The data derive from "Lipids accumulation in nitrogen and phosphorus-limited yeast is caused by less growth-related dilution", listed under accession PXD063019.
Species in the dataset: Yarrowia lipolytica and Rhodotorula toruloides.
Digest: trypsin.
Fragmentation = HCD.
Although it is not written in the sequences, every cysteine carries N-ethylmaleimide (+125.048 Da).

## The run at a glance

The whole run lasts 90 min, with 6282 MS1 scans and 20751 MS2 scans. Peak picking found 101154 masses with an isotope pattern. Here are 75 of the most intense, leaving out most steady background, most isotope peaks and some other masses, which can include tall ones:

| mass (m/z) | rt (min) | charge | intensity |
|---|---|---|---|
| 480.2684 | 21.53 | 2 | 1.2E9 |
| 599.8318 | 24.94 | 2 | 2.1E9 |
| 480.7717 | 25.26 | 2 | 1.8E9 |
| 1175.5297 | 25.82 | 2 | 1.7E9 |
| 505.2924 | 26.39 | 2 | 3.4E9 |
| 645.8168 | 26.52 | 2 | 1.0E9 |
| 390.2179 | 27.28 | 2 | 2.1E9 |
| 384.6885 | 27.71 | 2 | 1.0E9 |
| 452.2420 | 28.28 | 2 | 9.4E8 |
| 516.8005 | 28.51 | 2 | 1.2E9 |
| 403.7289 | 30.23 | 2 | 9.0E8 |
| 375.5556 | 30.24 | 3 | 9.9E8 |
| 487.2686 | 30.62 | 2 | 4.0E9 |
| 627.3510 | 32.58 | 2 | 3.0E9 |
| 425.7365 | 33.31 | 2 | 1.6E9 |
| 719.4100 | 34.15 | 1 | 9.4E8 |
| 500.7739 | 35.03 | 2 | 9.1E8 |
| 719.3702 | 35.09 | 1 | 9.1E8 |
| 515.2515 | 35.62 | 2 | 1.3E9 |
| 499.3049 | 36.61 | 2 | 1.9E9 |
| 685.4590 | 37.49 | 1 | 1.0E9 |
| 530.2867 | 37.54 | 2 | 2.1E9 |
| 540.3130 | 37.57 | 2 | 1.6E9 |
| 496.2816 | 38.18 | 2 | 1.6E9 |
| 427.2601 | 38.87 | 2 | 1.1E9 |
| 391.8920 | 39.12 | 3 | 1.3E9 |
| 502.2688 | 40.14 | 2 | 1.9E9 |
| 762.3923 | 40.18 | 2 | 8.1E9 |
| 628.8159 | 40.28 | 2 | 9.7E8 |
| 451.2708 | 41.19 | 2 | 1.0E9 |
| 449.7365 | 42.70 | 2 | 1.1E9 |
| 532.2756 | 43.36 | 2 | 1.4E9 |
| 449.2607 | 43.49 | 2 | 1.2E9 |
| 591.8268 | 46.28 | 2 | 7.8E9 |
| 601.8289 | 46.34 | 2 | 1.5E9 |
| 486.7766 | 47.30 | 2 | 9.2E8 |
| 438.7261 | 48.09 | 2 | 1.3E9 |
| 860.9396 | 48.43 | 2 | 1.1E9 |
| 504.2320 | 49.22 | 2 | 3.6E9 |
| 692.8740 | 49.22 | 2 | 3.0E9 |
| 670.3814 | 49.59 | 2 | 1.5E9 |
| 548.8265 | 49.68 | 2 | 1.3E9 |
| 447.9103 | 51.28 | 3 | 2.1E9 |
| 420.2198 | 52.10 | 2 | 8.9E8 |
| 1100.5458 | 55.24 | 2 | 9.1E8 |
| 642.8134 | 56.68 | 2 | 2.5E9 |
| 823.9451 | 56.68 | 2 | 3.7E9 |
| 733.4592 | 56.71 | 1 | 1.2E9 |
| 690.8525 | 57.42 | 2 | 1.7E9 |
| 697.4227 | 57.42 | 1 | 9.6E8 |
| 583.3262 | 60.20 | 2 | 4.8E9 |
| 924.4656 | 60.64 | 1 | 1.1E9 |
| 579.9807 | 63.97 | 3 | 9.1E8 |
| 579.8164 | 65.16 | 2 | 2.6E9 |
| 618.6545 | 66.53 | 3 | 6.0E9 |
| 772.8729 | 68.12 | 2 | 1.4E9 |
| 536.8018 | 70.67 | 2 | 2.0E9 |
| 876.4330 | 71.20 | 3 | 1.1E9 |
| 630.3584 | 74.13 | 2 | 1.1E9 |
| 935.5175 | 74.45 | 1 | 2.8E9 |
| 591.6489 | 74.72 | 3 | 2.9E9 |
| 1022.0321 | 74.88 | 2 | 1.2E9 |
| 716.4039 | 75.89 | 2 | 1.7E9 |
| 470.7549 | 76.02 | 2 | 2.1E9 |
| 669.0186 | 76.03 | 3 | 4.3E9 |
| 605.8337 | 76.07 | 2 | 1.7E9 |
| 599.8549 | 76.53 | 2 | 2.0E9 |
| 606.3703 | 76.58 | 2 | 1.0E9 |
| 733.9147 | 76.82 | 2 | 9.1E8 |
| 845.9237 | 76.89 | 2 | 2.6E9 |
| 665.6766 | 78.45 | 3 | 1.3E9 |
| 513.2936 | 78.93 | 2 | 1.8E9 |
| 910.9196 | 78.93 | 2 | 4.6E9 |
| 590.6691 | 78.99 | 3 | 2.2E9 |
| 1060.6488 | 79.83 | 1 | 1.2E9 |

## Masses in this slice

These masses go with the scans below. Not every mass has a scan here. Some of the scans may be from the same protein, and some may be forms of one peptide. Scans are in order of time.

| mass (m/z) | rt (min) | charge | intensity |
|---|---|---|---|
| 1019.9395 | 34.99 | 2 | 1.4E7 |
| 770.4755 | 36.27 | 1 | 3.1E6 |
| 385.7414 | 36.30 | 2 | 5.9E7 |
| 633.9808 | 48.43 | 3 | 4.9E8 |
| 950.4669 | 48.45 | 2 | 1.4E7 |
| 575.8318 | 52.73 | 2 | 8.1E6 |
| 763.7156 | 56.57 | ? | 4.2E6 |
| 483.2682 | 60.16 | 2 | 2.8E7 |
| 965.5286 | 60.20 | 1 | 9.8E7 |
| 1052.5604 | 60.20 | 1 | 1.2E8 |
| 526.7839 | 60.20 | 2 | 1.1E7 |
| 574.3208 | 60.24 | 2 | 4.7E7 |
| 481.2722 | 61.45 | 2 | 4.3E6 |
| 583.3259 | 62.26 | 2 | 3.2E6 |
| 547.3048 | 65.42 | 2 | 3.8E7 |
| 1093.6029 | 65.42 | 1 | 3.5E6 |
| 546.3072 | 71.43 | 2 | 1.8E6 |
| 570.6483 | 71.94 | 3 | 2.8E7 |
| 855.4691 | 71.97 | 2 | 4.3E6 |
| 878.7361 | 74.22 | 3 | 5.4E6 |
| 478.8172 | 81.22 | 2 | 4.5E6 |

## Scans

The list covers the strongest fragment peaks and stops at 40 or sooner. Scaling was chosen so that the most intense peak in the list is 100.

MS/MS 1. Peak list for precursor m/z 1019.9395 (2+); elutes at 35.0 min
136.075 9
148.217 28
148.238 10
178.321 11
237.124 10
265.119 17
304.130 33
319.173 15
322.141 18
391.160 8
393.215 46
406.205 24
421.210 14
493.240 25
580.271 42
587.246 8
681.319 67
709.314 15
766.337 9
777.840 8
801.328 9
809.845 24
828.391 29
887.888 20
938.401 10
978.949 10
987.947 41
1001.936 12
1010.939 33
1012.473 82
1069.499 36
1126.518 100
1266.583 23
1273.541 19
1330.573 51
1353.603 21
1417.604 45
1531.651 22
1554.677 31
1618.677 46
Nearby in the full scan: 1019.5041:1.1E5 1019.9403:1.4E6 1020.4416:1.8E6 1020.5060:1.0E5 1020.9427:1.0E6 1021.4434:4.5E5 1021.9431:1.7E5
Ranked matches:
* YTGVSNSGM(+15.99)GGPSFTSSSGSR (99%)
Protein: ENTH domain-containing protein (AAT19DRAFT_9903, A0A2T0A195)
Ion assignments: 136.075 Imm-Y | 237.124 a2 | 265.119 b2 | 304.130 b3-H2O | 319.173 y3 | 322.141 b3 | 393.215 a4 | 406.205 y4 | 421.210 b4 | 493.240 y5 | 580.271 y6 | 681.319 y7 | 709.314 b7 | 766.337 b8 | 777.840 y17-CH4SO^2+ | 801.328 y17-NH3^2+ | 809.845 y17^2+ | 828.391 y8 | 887.888 y19^2+ | 987.947 prec-CH4SO^2+ | 1010.939 prec-H2O^2+ | 1012.473 y10 | 1069.499 y11 | 1126.518 y12 | 1266.583 y14-CH4SO | 1273.541 y13 | 1330.573 y14 | 1353.603 y15-CH4SO | 1417.604 y15 | 1531.651 y16 | 1554.677 y17-CH4SO | 1618.677 y17

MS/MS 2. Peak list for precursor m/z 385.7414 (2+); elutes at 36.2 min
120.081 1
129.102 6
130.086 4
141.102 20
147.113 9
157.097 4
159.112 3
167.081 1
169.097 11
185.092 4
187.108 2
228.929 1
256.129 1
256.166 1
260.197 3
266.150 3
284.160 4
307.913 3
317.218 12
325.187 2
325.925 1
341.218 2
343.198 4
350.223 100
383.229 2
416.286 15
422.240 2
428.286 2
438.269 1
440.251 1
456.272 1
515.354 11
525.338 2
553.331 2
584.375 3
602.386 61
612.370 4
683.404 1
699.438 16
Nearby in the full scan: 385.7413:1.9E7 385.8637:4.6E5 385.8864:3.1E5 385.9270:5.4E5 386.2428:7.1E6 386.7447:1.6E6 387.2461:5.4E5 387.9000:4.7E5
Ranked matches:
* APSVVGLK (99%)
Protein: 60S ribosomal protein l22 (FGENESH: predicted gene_7.402, A0A0K3CLS2)
Ion assignments: 129.102 y1-H2O | 130.086 y1-NH3 | 141.102 a2 | 147.113 y1 | 157.097 internal-VG | 159.112 internal-SV-CO | 167.081 internal-PS-H2O | 169.097 b2 | 185.092 internal-PS | 187.108 internal-SV | 256.129 b3 | 256.166 internal-VVG | 260.197 y2 | 266.150 internal-PSV-H2O | 284.160 internal-PSV | 317.218 y3 | 341.218 y7-H2O^2+ | 343.198 internal-SVVG | 350.223 y7^2+ | 383.229 internal-PSVV | 416.286 y4 | 440.251 internal-PSVVG | 515.354 y5 | 553.331 internal-PSVVGL | 584.375 y6-H2O | 602.386 y6 | 699.438 y7

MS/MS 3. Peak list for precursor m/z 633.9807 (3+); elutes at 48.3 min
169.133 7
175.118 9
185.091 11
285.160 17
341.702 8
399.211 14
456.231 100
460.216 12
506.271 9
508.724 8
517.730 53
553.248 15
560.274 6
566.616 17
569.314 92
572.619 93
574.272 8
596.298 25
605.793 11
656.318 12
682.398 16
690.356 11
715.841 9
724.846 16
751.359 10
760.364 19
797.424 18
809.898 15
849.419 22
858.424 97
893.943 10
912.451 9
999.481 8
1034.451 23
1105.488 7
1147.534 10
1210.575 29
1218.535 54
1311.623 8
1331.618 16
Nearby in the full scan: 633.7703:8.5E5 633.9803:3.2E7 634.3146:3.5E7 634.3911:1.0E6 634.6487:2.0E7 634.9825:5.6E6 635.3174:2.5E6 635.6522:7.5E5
Ranked matches:
* (+42.01)-AAPVAHTPNSDDILGSHR (99%)
Protein: Mitochondrial import inner membrane translocase subunit TIM23 (FGENESH: predicted gene_1.719, A0A0K3C7Q2)
Ion assignments: 175.118 y1 | 185.091 b2 | 285.160 y5^2+ | 341.702 y6^2+ | 399.211 y3 | 456.231 y4 | 506.271 internal-PVAHT | 569.314 y5 | 572.619 y16^3+ | 596.298 y17^3+ | 605.793 y11^2+ | 656.318 y12^2+ | 682.398 y6 | 690.356 b7 | 715.841 y13-H2O^2+ | 724.846 y13^2+ | 751.359 b15^2+ | 760.364 y14^2+ | 797.424 y7 | 809.898 y15^2+ | 849.419 y16-H2O^2+ | 858.424 y16^2+ | 893.943 y17^2+ | 912.451 y8 | 999.481 y9 | 1210.575 y11 | 1218.535 b12 | 1311.623 y12 | 1331.618 b13

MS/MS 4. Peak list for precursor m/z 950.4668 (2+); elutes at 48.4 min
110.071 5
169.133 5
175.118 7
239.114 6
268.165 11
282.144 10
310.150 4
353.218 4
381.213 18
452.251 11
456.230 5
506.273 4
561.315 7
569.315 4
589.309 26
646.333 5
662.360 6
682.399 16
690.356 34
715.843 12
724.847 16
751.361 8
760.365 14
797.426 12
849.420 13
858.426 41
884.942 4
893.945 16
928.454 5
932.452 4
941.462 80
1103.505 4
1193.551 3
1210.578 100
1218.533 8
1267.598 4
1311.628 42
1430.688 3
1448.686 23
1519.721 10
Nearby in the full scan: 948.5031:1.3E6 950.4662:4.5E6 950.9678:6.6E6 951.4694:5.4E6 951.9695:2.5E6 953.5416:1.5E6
Same neutral mass as scan 3, at another charge and at about the same time. Recurring here: scan 3's y6, y7, y11, y12, y13^2+, y14^2+, y16^2+ and y17^2+.
Ranked matches:
* (+42.01)-AAPVAHTPNSDDILGSHR (99%)
Protein: Mitochondrial import inner membrane translocase subunit TIM23 (FGENESH: predicted gene_1.719, A0A0K3C7Q2)
Ion assignments: 110.071 Imm-H | 175.118 y1 | 239.114 internal-HT | 268.165 internal-APV | 282.144 b3 | 310.150 internal-AHT | 353.218 a4 | 381.213 b4 | 452.251 b5 | 456.230 y4 | 506.273 internal-PVAHT | 561.315 a6 | 569.315 y5 | 589.309 b6 | 662.360 a7 | 682.399 y6 | 690.356 b7 | 715.843 y13-H2O^2+ | 724.847 y13^2+ | 751.361 b15^2+ | 760.365 y14^2+ | 797.426 y7 | 849.420 y16-H2O^2+ | 858.426 y16^2+ | 884.942 y17-H2O^2+ | 893.945 y17^2+ | 941.462 prec-H2O^2+ | 1103.505 b11 | 1193.551 y11-NH3 | 1210.578 y11 | 1218.533 b12 | 1311.628 y12 | 1448.686 y13 | 1519.721 y14

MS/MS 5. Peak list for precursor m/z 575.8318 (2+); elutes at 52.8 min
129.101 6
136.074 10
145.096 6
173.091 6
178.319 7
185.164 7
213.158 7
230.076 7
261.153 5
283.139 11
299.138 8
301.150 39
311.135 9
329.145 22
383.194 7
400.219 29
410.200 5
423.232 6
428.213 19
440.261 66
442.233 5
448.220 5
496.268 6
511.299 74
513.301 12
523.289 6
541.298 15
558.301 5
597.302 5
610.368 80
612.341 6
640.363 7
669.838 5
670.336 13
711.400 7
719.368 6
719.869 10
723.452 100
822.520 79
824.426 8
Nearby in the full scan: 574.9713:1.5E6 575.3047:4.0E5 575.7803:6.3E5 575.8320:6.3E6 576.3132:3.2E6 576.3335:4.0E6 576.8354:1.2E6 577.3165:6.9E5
Ranked matches:
* GDGVVLVAPPAR (99%)
Protein: LSM complex subunit LSM3 (LSM3, A0A061APZ2)
Ion assignments: 185.164 internal-VL-CO | 213.158 internal-VL | 230.076 b3 | 301.150 a4 | 311.135 b4-H2O | 329.145 b4 | 400.219 a5 | 410.200 b5-H2O | 423.232 y4-NH3 | 428.213 b5 | 440.261 y4 | 511.299 y5 | 513.301 a6 | 523.289 b6-H2O | 541.298 b6 | 610.368 y6 | 640.363 b7 | 711.400 b8 | 723.452 y7 | 822.520 y8

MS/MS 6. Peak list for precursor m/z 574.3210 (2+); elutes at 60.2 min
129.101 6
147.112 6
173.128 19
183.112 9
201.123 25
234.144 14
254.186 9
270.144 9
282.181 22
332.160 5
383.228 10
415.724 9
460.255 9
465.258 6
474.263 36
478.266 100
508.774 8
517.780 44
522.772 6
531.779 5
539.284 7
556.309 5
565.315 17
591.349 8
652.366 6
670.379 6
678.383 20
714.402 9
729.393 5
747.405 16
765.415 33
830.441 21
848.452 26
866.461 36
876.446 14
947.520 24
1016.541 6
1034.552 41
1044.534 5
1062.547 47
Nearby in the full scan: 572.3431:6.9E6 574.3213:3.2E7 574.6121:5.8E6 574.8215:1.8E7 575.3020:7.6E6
Ranked matches:
* LSVTS(-18.01)SIPFSK (45%)
* LSVT(-18.01)SSIPFSK (45%)
* other (10%)
These differ only in where the modification sits.
Protein: 60S ribosomal protein l22 (FGENESH: predicted gene_7.402, A0A0K3CLS2)
Ion assignments (top candidate): 129.101 y1-H2O | 147.112 y1 | 173.128 a2 | 183.112 b2-H2O | 201.123 b2 | 234.144 y2 | 270.144 internal-VTS(-18.01) | 282.181 b3-H2O | 332.160 internal-PFS | 383.228 b4-H2O | 415.724 y8-H2O^2+ | 460.255 y4-H2O | 465.258 y9-H2O^2+ | 474.263 y9^2+ | 478.266 y4 | 508.774 y10-H2O^2+ | 517.780 y10^2+ | 539.284 b6-H2O | 565.315 prec-H2O^2+ | 591.349 y5 | 652.366 b7-H2O | 670.379 b7 | 678.383 y6 | 729.393 y7-H2O | 747.405 y7 | 830.441 y8-H2O | 848.452 y8 | 947.520 y9 | 1016.541 y10-H2O | 1034.552 y10

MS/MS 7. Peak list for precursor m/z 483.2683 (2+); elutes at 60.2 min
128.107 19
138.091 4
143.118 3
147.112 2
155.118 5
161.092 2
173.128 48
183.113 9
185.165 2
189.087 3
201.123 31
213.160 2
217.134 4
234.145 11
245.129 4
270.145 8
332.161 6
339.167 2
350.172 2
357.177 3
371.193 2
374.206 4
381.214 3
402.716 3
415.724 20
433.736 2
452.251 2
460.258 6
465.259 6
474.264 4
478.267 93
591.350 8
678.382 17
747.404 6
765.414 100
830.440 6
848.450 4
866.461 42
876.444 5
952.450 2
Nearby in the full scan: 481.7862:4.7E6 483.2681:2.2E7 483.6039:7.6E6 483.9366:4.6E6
Ranked matches:
* VTSSIPFSK (99%)
Protein: 60S ribosomal protein l22 (FGENESH: predicted gene_7.402, A0A0K3CLS2)
Ion assignments: 147.112 y1 | 161.092 internal-TS-CO | 173.128 a2 | 183.113 b2-H2O | 189.087 internal-TS | 201.123 b2 | 217.134 internal-PF-CO | 234.145 y2 | 245.129 internal-PF | 270.145 b3-H2O | 332.161 internal-PFS | 357.177 b4-H2O | 374.206 y7-H2O^2+ | 381.214 y3 | 433.736 y8^2+ | 460.258 y4-H2O | 474.264 prec-H2O^2+ | 478.267 y4 | 591.350 y5 | 678.382 y6 | 747.404 y7-H2O | 765.414 y7 | 848.450 y8-H2O | 866.461 y8

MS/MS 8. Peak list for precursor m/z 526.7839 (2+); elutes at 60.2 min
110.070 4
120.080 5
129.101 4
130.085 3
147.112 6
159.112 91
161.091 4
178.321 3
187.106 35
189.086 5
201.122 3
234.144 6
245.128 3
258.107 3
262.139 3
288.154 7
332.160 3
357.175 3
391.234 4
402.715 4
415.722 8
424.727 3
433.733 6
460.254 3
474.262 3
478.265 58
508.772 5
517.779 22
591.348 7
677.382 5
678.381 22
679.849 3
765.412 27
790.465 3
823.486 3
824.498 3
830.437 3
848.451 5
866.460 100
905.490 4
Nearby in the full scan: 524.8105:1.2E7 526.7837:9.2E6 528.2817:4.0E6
Against scan 7, the neutral mass is about 87.03 Da heavier. Shared peaks include that scan's y1, y2, y4, y5, y6, y7, y8 and y8^2+. Shifted by that mass: scan 7's b2 to 288.154 (b3 here).
Ranked matches:
* SVTSSIPFSK (99%)
Protein: 60S ribosomal protein l22 (FGENESH: predicted gene_7.402, A0A0K3CLS2)
Ion assignments: 120.080 Imm-F | 129.101 y1-H2O | 130.085 y1-NH3 | 147.112 y1 | 159.112 a2 | 161.091 internal-TS-CO | 187.106 b2 | 189.086 internal-TS | 201.122 internal-VT | 234.144 y2 | 245.128 internal-PF | 288.154 b3 | 332.160 internal-PFS | 357.175 b4-H2O | 424.727 y8-H2O^2+ | 433.733 y8^2+ | 460.254 y4-H2O | 474.262 y9-H2O^2+ | 478.265 y4 | 517.779 prec-H2O^2+ | 591.348 y5 | 678.381 y6 | 765.412 y7 | 848.451 y8-H2O | 866.460 y8

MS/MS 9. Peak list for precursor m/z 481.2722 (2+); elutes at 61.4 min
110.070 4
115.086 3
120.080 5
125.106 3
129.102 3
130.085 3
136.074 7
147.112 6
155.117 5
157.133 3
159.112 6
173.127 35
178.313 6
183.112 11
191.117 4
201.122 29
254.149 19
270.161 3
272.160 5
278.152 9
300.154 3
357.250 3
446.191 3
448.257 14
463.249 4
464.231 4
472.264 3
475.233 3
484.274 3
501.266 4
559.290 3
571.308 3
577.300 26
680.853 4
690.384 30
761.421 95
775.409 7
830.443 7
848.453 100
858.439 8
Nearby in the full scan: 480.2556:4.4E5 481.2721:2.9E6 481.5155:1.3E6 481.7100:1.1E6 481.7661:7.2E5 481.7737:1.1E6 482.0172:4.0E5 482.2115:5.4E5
Ranked matches:
* LSALEGLMK (99%)
Protein: Nuclear export factor (FGENESH: predicted gene_11.218, A0A0K3CRS4)
Ion assignments: 129.102 y1-H2O | 130.085 y1-NH3 | 147.112 y1 | 173.127 a2 | 183.112 b2-H2O | 201.122 b2 | 254.149 b3-H2O | 272.160 b3 | 278.152 y2 | 300.154 internal-LEG | 448.257 y4 | 472.264 prec-H2O^2+ | 559.290 y5-H2O | 571.308 b6 | 577.300 y5 | 690.384 y6 | 761.421 y7 | 830.443 y8-H2O | 848.453 y8

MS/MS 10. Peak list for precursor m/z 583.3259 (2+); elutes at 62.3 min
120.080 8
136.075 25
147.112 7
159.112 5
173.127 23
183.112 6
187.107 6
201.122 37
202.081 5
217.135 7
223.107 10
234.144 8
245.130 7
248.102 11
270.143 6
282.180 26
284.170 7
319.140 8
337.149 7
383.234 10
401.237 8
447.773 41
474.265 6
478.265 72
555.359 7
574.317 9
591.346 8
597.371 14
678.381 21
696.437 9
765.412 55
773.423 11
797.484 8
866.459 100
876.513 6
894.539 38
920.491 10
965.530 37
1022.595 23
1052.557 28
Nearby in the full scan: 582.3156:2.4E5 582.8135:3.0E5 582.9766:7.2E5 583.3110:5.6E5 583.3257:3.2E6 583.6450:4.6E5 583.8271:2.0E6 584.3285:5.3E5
Compared with scan 8, the neutral mass is about 113.08 Da heavier. Recurring here: scan 8's y1, y2, y4, y5, y6, y7 and y8. Shifted by that mass: that scan's b3 to 401.237 (b4 here).
Ranked matches:
* LSVTSSIPFSK (99%)
Protein: 60S ribosomal protein l22 (FGENESH: predicted gene_7.402, A0A0K3CLS2)
Ion assignments: 120.080 Imm-F | 147.112 y1 | 159.112 internal-SV-CO | 173.127 a2 | 183.112 b2-H2O | 187.107 internal-SV | 201.122 b2 | 234.144 y2 | 282.180 b3-H2O | 401.237 b4 | 474.265 y9-H2O^2+ | 478.265 y4 | 574.317 prec-H2O^2+ | 591.346 y5 | 678.381 y6 | 765.412 y7 | 866.459 y8 | 965.530 y9 | 1052.557 y10

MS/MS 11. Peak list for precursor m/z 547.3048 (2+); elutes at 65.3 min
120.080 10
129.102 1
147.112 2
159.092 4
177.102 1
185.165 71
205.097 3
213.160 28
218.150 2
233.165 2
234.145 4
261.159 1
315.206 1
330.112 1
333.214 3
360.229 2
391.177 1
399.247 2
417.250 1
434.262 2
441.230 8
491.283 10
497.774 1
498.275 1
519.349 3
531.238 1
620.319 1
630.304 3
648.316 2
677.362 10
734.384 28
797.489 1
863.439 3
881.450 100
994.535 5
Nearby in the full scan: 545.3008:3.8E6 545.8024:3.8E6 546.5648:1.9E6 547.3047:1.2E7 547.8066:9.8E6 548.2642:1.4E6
Ranked matches:
* VIFGWGTVSK (99%)
Protein: Iron-containing alcohol dehydrogenase (AAT19DRAFT_12307, A0A2T0AFU9)
Ion assignments: 120.080 Imm-F | 129.102 y1-H2O | 147.112 y1 | 159.092 Imm-W | 177.102 internal-FG-CO | 185.165 a2 | 205.097 internal-FG | 213.160 b2 | 233.165 internal-IF-CO | 234.145 y2 | 261.159 internal-IF | 315.206 y3-H2O | 333.214 y3 | 360.229 b3 | 391.177 internal-FGW | 417.250 b4 | 434.262 y4 | 441.230 y8^2+ | 491.283 y5 | 497.774 y9^2+ | 498.275 y9^2+ iso1 | 677.362 y6 | 734.384 y7 | 863.439 y8-H2O | 881.450 y8 | 994.535 y9

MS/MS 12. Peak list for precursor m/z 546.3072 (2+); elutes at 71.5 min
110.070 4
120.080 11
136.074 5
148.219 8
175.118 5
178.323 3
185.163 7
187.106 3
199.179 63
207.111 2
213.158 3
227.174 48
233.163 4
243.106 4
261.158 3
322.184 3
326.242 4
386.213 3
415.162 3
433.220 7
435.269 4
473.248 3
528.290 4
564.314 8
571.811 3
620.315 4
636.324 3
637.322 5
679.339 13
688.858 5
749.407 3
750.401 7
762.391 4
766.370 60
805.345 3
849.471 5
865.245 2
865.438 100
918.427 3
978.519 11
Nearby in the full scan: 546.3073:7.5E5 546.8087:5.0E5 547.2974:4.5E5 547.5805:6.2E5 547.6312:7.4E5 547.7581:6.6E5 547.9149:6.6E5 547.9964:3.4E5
Ranked matches:
* LLVSDELFR (99%)
Protein: Protein DOM34 homolog (FGENESH: predicted gene_9.359, A0A0K3CKD3)
Ion assignments: 120.080 Imm-F | 175.118 y1 | 185.163 internal-LV-CO | 187.106 internal-VS | 199.179 a2 | 213.158 internal-LV | 227.174 b2 | 233.163 internal-LF-CO | 261.158 internal-LF | 322.184 y2 | 326.242 b3 | 433.220 y7^2+ | 435.269 y3 | 528.290 b5 | 564.314 y4 | 679.339 y5 | 766.370 y6 | 865.438 y7 | 978.519 y8

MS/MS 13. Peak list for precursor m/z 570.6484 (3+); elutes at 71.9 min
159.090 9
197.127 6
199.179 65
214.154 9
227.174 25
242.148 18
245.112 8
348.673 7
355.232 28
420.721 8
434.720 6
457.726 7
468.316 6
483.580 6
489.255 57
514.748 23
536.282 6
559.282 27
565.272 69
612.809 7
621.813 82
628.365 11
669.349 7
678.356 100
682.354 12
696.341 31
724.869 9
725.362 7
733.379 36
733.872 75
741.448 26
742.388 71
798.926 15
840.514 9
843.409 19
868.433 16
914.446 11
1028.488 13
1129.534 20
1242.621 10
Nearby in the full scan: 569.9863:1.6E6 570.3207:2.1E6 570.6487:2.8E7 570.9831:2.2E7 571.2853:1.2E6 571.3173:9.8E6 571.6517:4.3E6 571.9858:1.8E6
Ranked matches:
* LLQLLTNAFHGTRPE (99%)
Protein: Iron-containing alcohol dehydrogenase (AAT19DRAFT_12307, A0A2T0AFU9)
Ion assignments: 199.179 a2 | 214.154 internal-LQ-CO | 227.174 b2 | 242.148 internal-LQ | 245.112 y2 | 348.673 y6^2+ | 355.232 b3 | 457.726 y8^2+ | 468.316 b4 | 514.748 y9^2+ | 559.282 y5 | 565.272 y10^2+ | 612.809 y11-H2O^2+ | 621.813 y11^2+ | 669.349 y12-H2O^2+ | 678.356 y12^2+ | 696.341 y6 | 733.379 y13-H2O^2+ | 733.872 y13-NH3^2+ | 742.388 y13^2+ | 798.926 y14^2+ | 843.409 y7 | 914.446 y8 | 1028.488 y9 | 1129.534 y10 | 1242.621 y11

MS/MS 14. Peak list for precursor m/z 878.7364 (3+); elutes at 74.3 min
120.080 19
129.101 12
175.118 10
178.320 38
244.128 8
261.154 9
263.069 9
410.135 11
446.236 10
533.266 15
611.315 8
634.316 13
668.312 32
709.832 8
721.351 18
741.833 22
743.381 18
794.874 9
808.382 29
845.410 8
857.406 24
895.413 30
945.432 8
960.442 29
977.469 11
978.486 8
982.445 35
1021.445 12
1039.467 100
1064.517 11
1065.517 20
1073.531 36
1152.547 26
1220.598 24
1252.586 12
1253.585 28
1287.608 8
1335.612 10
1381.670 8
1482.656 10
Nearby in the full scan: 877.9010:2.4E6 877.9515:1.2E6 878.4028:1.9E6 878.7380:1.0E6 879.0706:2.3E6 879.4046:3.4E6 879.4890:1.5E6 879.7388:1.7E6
Ranked matches:
* KPAGAADFSDIFDM(+15.99)LGSSSSTSGGANK (99%)
Protein: ENTH domain-containing protein (AAT19DRAFT_9903, A0A2T0A195)
Ion assignments: 120.080 Imm-F | 129.101 y1-H2O | 244.128 y2-NH3 | 261.154 y2 | 263.069 internal-DM(+15.99) | 410.135 internal-FDM(+15.99) | 446.236 y5 | 533.266 y6 | 611.315 b7 | 634.316 y7 | 668.312 b13^2+ | 721.351 y8 | 741.833 b14^2+ | 808.382 y9 | 845.410 b9 | 857.406 prec-CH4SO^3+ | 895.413 y10 | 960.442 b10 | 982.445 y11 | 1021.445 y12-H2O | 1039.467 y12 | 1073.531 b11 | 1152.547 y13 | 1220.598 b12 | 1335.612 b13 | 1482.656 b14

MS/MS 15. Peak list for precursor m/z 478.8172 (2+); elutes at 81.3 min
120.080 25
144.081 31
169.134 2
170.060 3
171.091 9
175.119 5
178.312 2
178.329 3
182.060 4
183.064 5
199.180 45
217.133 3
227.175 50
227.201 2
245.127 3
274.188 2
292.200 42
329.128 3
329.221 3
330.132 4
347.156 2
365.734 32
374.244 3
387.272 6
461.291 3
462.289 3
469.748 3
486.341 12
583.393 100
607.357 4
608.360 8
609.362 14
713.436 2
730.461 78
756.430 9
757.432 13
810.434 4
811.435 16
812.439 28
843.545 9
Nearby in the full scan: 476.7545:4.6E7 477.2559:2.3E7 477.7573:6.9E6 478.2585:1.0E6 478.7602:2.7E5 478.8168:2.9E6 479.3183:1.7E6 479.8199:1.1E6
Ranked matches:
* LLFPVIVR (99%)
Protein: Nuclear export factor (FGENESH: predicted gene_11.218, A0A0K3CRS4)
Ion assignments: 120.080 Imm-F | 175.119 y1 | 199.180 a2 | 217.133 internal-FP-CO | 227.175 b2 | 245.127 internal-FP | 274.188 y2 | 292.200 y5^2+ | 365.734 y6^2+ | 374.244 b3 | 387.272 y3 | 486.341 y4 | 583.393 y5 | 713.436 y6-NH3 | 730.461 y6 | 843.545 y7

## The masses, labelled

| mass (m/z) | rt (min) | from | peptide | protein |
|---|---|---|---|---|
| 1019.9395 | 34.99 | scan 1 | YTGVSNSGM(+15.99)GGPSFTSSSGSR | ENTH domain-containing protein (A0A2T0A195) |
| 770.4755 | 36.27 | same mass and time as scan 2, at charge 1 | APSVVGLK | 60S ribosomal protein l22 (A0A0K3CLS2) |
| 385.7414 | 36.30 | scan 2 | APSVVGLK | 60S ribosomal protein l22 (A0A0K3CLS2) |
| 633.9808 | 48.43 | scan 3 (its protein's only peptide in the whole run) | (+42.01)-AAPVAHTPNSDDILGSHR | Mitochondrial import inner membrane translocase subunit TIM23 (A0A0K3C7Q2) (rests on one peptide) |
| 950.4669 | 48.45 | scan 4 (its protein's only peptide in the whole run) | (+42.01)-AAPVAHTPNSDDILGSHR | Mitochondrial import inner membrane translocase subunit TIM23 (A0A0K3C7Q2) (rests on one peptide) |
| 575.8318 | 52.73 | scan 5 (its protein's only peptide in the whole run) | GDGVVLVAPPAR | LSM3 (rests on one peptide) |
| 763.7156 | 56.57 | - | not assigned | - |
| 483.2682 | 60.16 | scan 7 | VTSSIPFSK | 60S ribosomal protein l22 (A0A0K3CLS2) |
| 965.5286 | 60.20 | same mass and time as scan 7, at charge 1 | VTSSIPFSK | 60S ribosomal protein l22 (A0A0K3CLS2) |
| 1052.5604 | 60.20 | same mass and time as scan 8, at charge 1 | SVTSSIPFSK | 60S ribosomal protein l22 (A0A0K3CLS2) |
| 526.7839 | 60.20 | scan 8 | SVTSSIPFSK | 60S ribosomal protein l22 (A0A0K3CLS2) |
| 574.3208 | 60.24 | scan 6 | LSVTS(-18.01)SIPFSK (site uncertain) | 60S ribosomal protein l22 (A0A0K3CLS2) |
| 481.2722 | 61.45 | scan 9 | LSALEGLMK | Nuclear export factor (A0A0K3CRS4) |
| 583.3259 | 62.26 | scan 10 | LSVTSSIPFSK | 60S ribosomal protein l22 (A0A0K3CLS2) |
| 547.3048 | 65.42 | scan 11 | VIFGWGTVSK | Iron-containing alcohol dehydrogenase (A0A2T0AFU9) |
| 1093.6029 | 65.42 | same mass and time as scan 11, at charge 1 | VIFGWGTVSK | Iron-containing alcohol dehydrogenase (A0A2T0AFU9) |
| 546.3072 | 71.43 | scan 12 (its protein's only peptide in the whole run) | LLVSDELFR | Protein DOM34 homolog (A0A0K3CKD3) (rests on one peptide) |
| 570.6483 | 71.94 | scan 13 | LLQLLTNAFHGTRPE | Iron-containing alcohol dehydrogenase (A0A2T0AFU9) |
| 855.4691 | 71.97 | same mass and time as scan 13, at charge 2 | LLQLLTNAFHGTRPE | Iron-containing alcohol dehydrogenase (A0A2T0AFU9) |
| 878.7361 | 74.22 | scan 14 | KPAGAADFSDIFDM(+15.99)LGSSSSTSGGANK | ENTH domain-containing protein (A0A2T0A195) |
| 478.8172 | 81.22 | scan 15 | LLFPVIVR | Nuclear export factor (A0A0K3CRS4) |

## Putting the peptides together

- Scans 1 and 14: 2 peptides of ENTH domain-containing protein (AAT19DRAFT_9903, A0A2T0A195). These scans cover residues 175-195 and 446-472 of its 514 residues.
- Scans 2, 6, 7, 8 and 10: 4 peptides of 60S ribosomal protein l22 (FGENESH: predicted gene_7.402, A0A0K3CLS2). These scans cover residues 2-9 and 70-80 of its 127 residues.
- Scans 9 and 15: 2 peptides of Nuclear export factor (FGENESH: predicted gene_11.218, A0A0K3CRS4). These scans cover residues 1221-1228 and 1445-1453 of its 1461 residues.
- Scans 11 and 13: 2 peptides of Iron-containing alcohol dehydrogenase (AAT19DRAFT_12307, A0A2T0AFU9). These scans cover residues 13-22 and 347-361 of its 361 residues.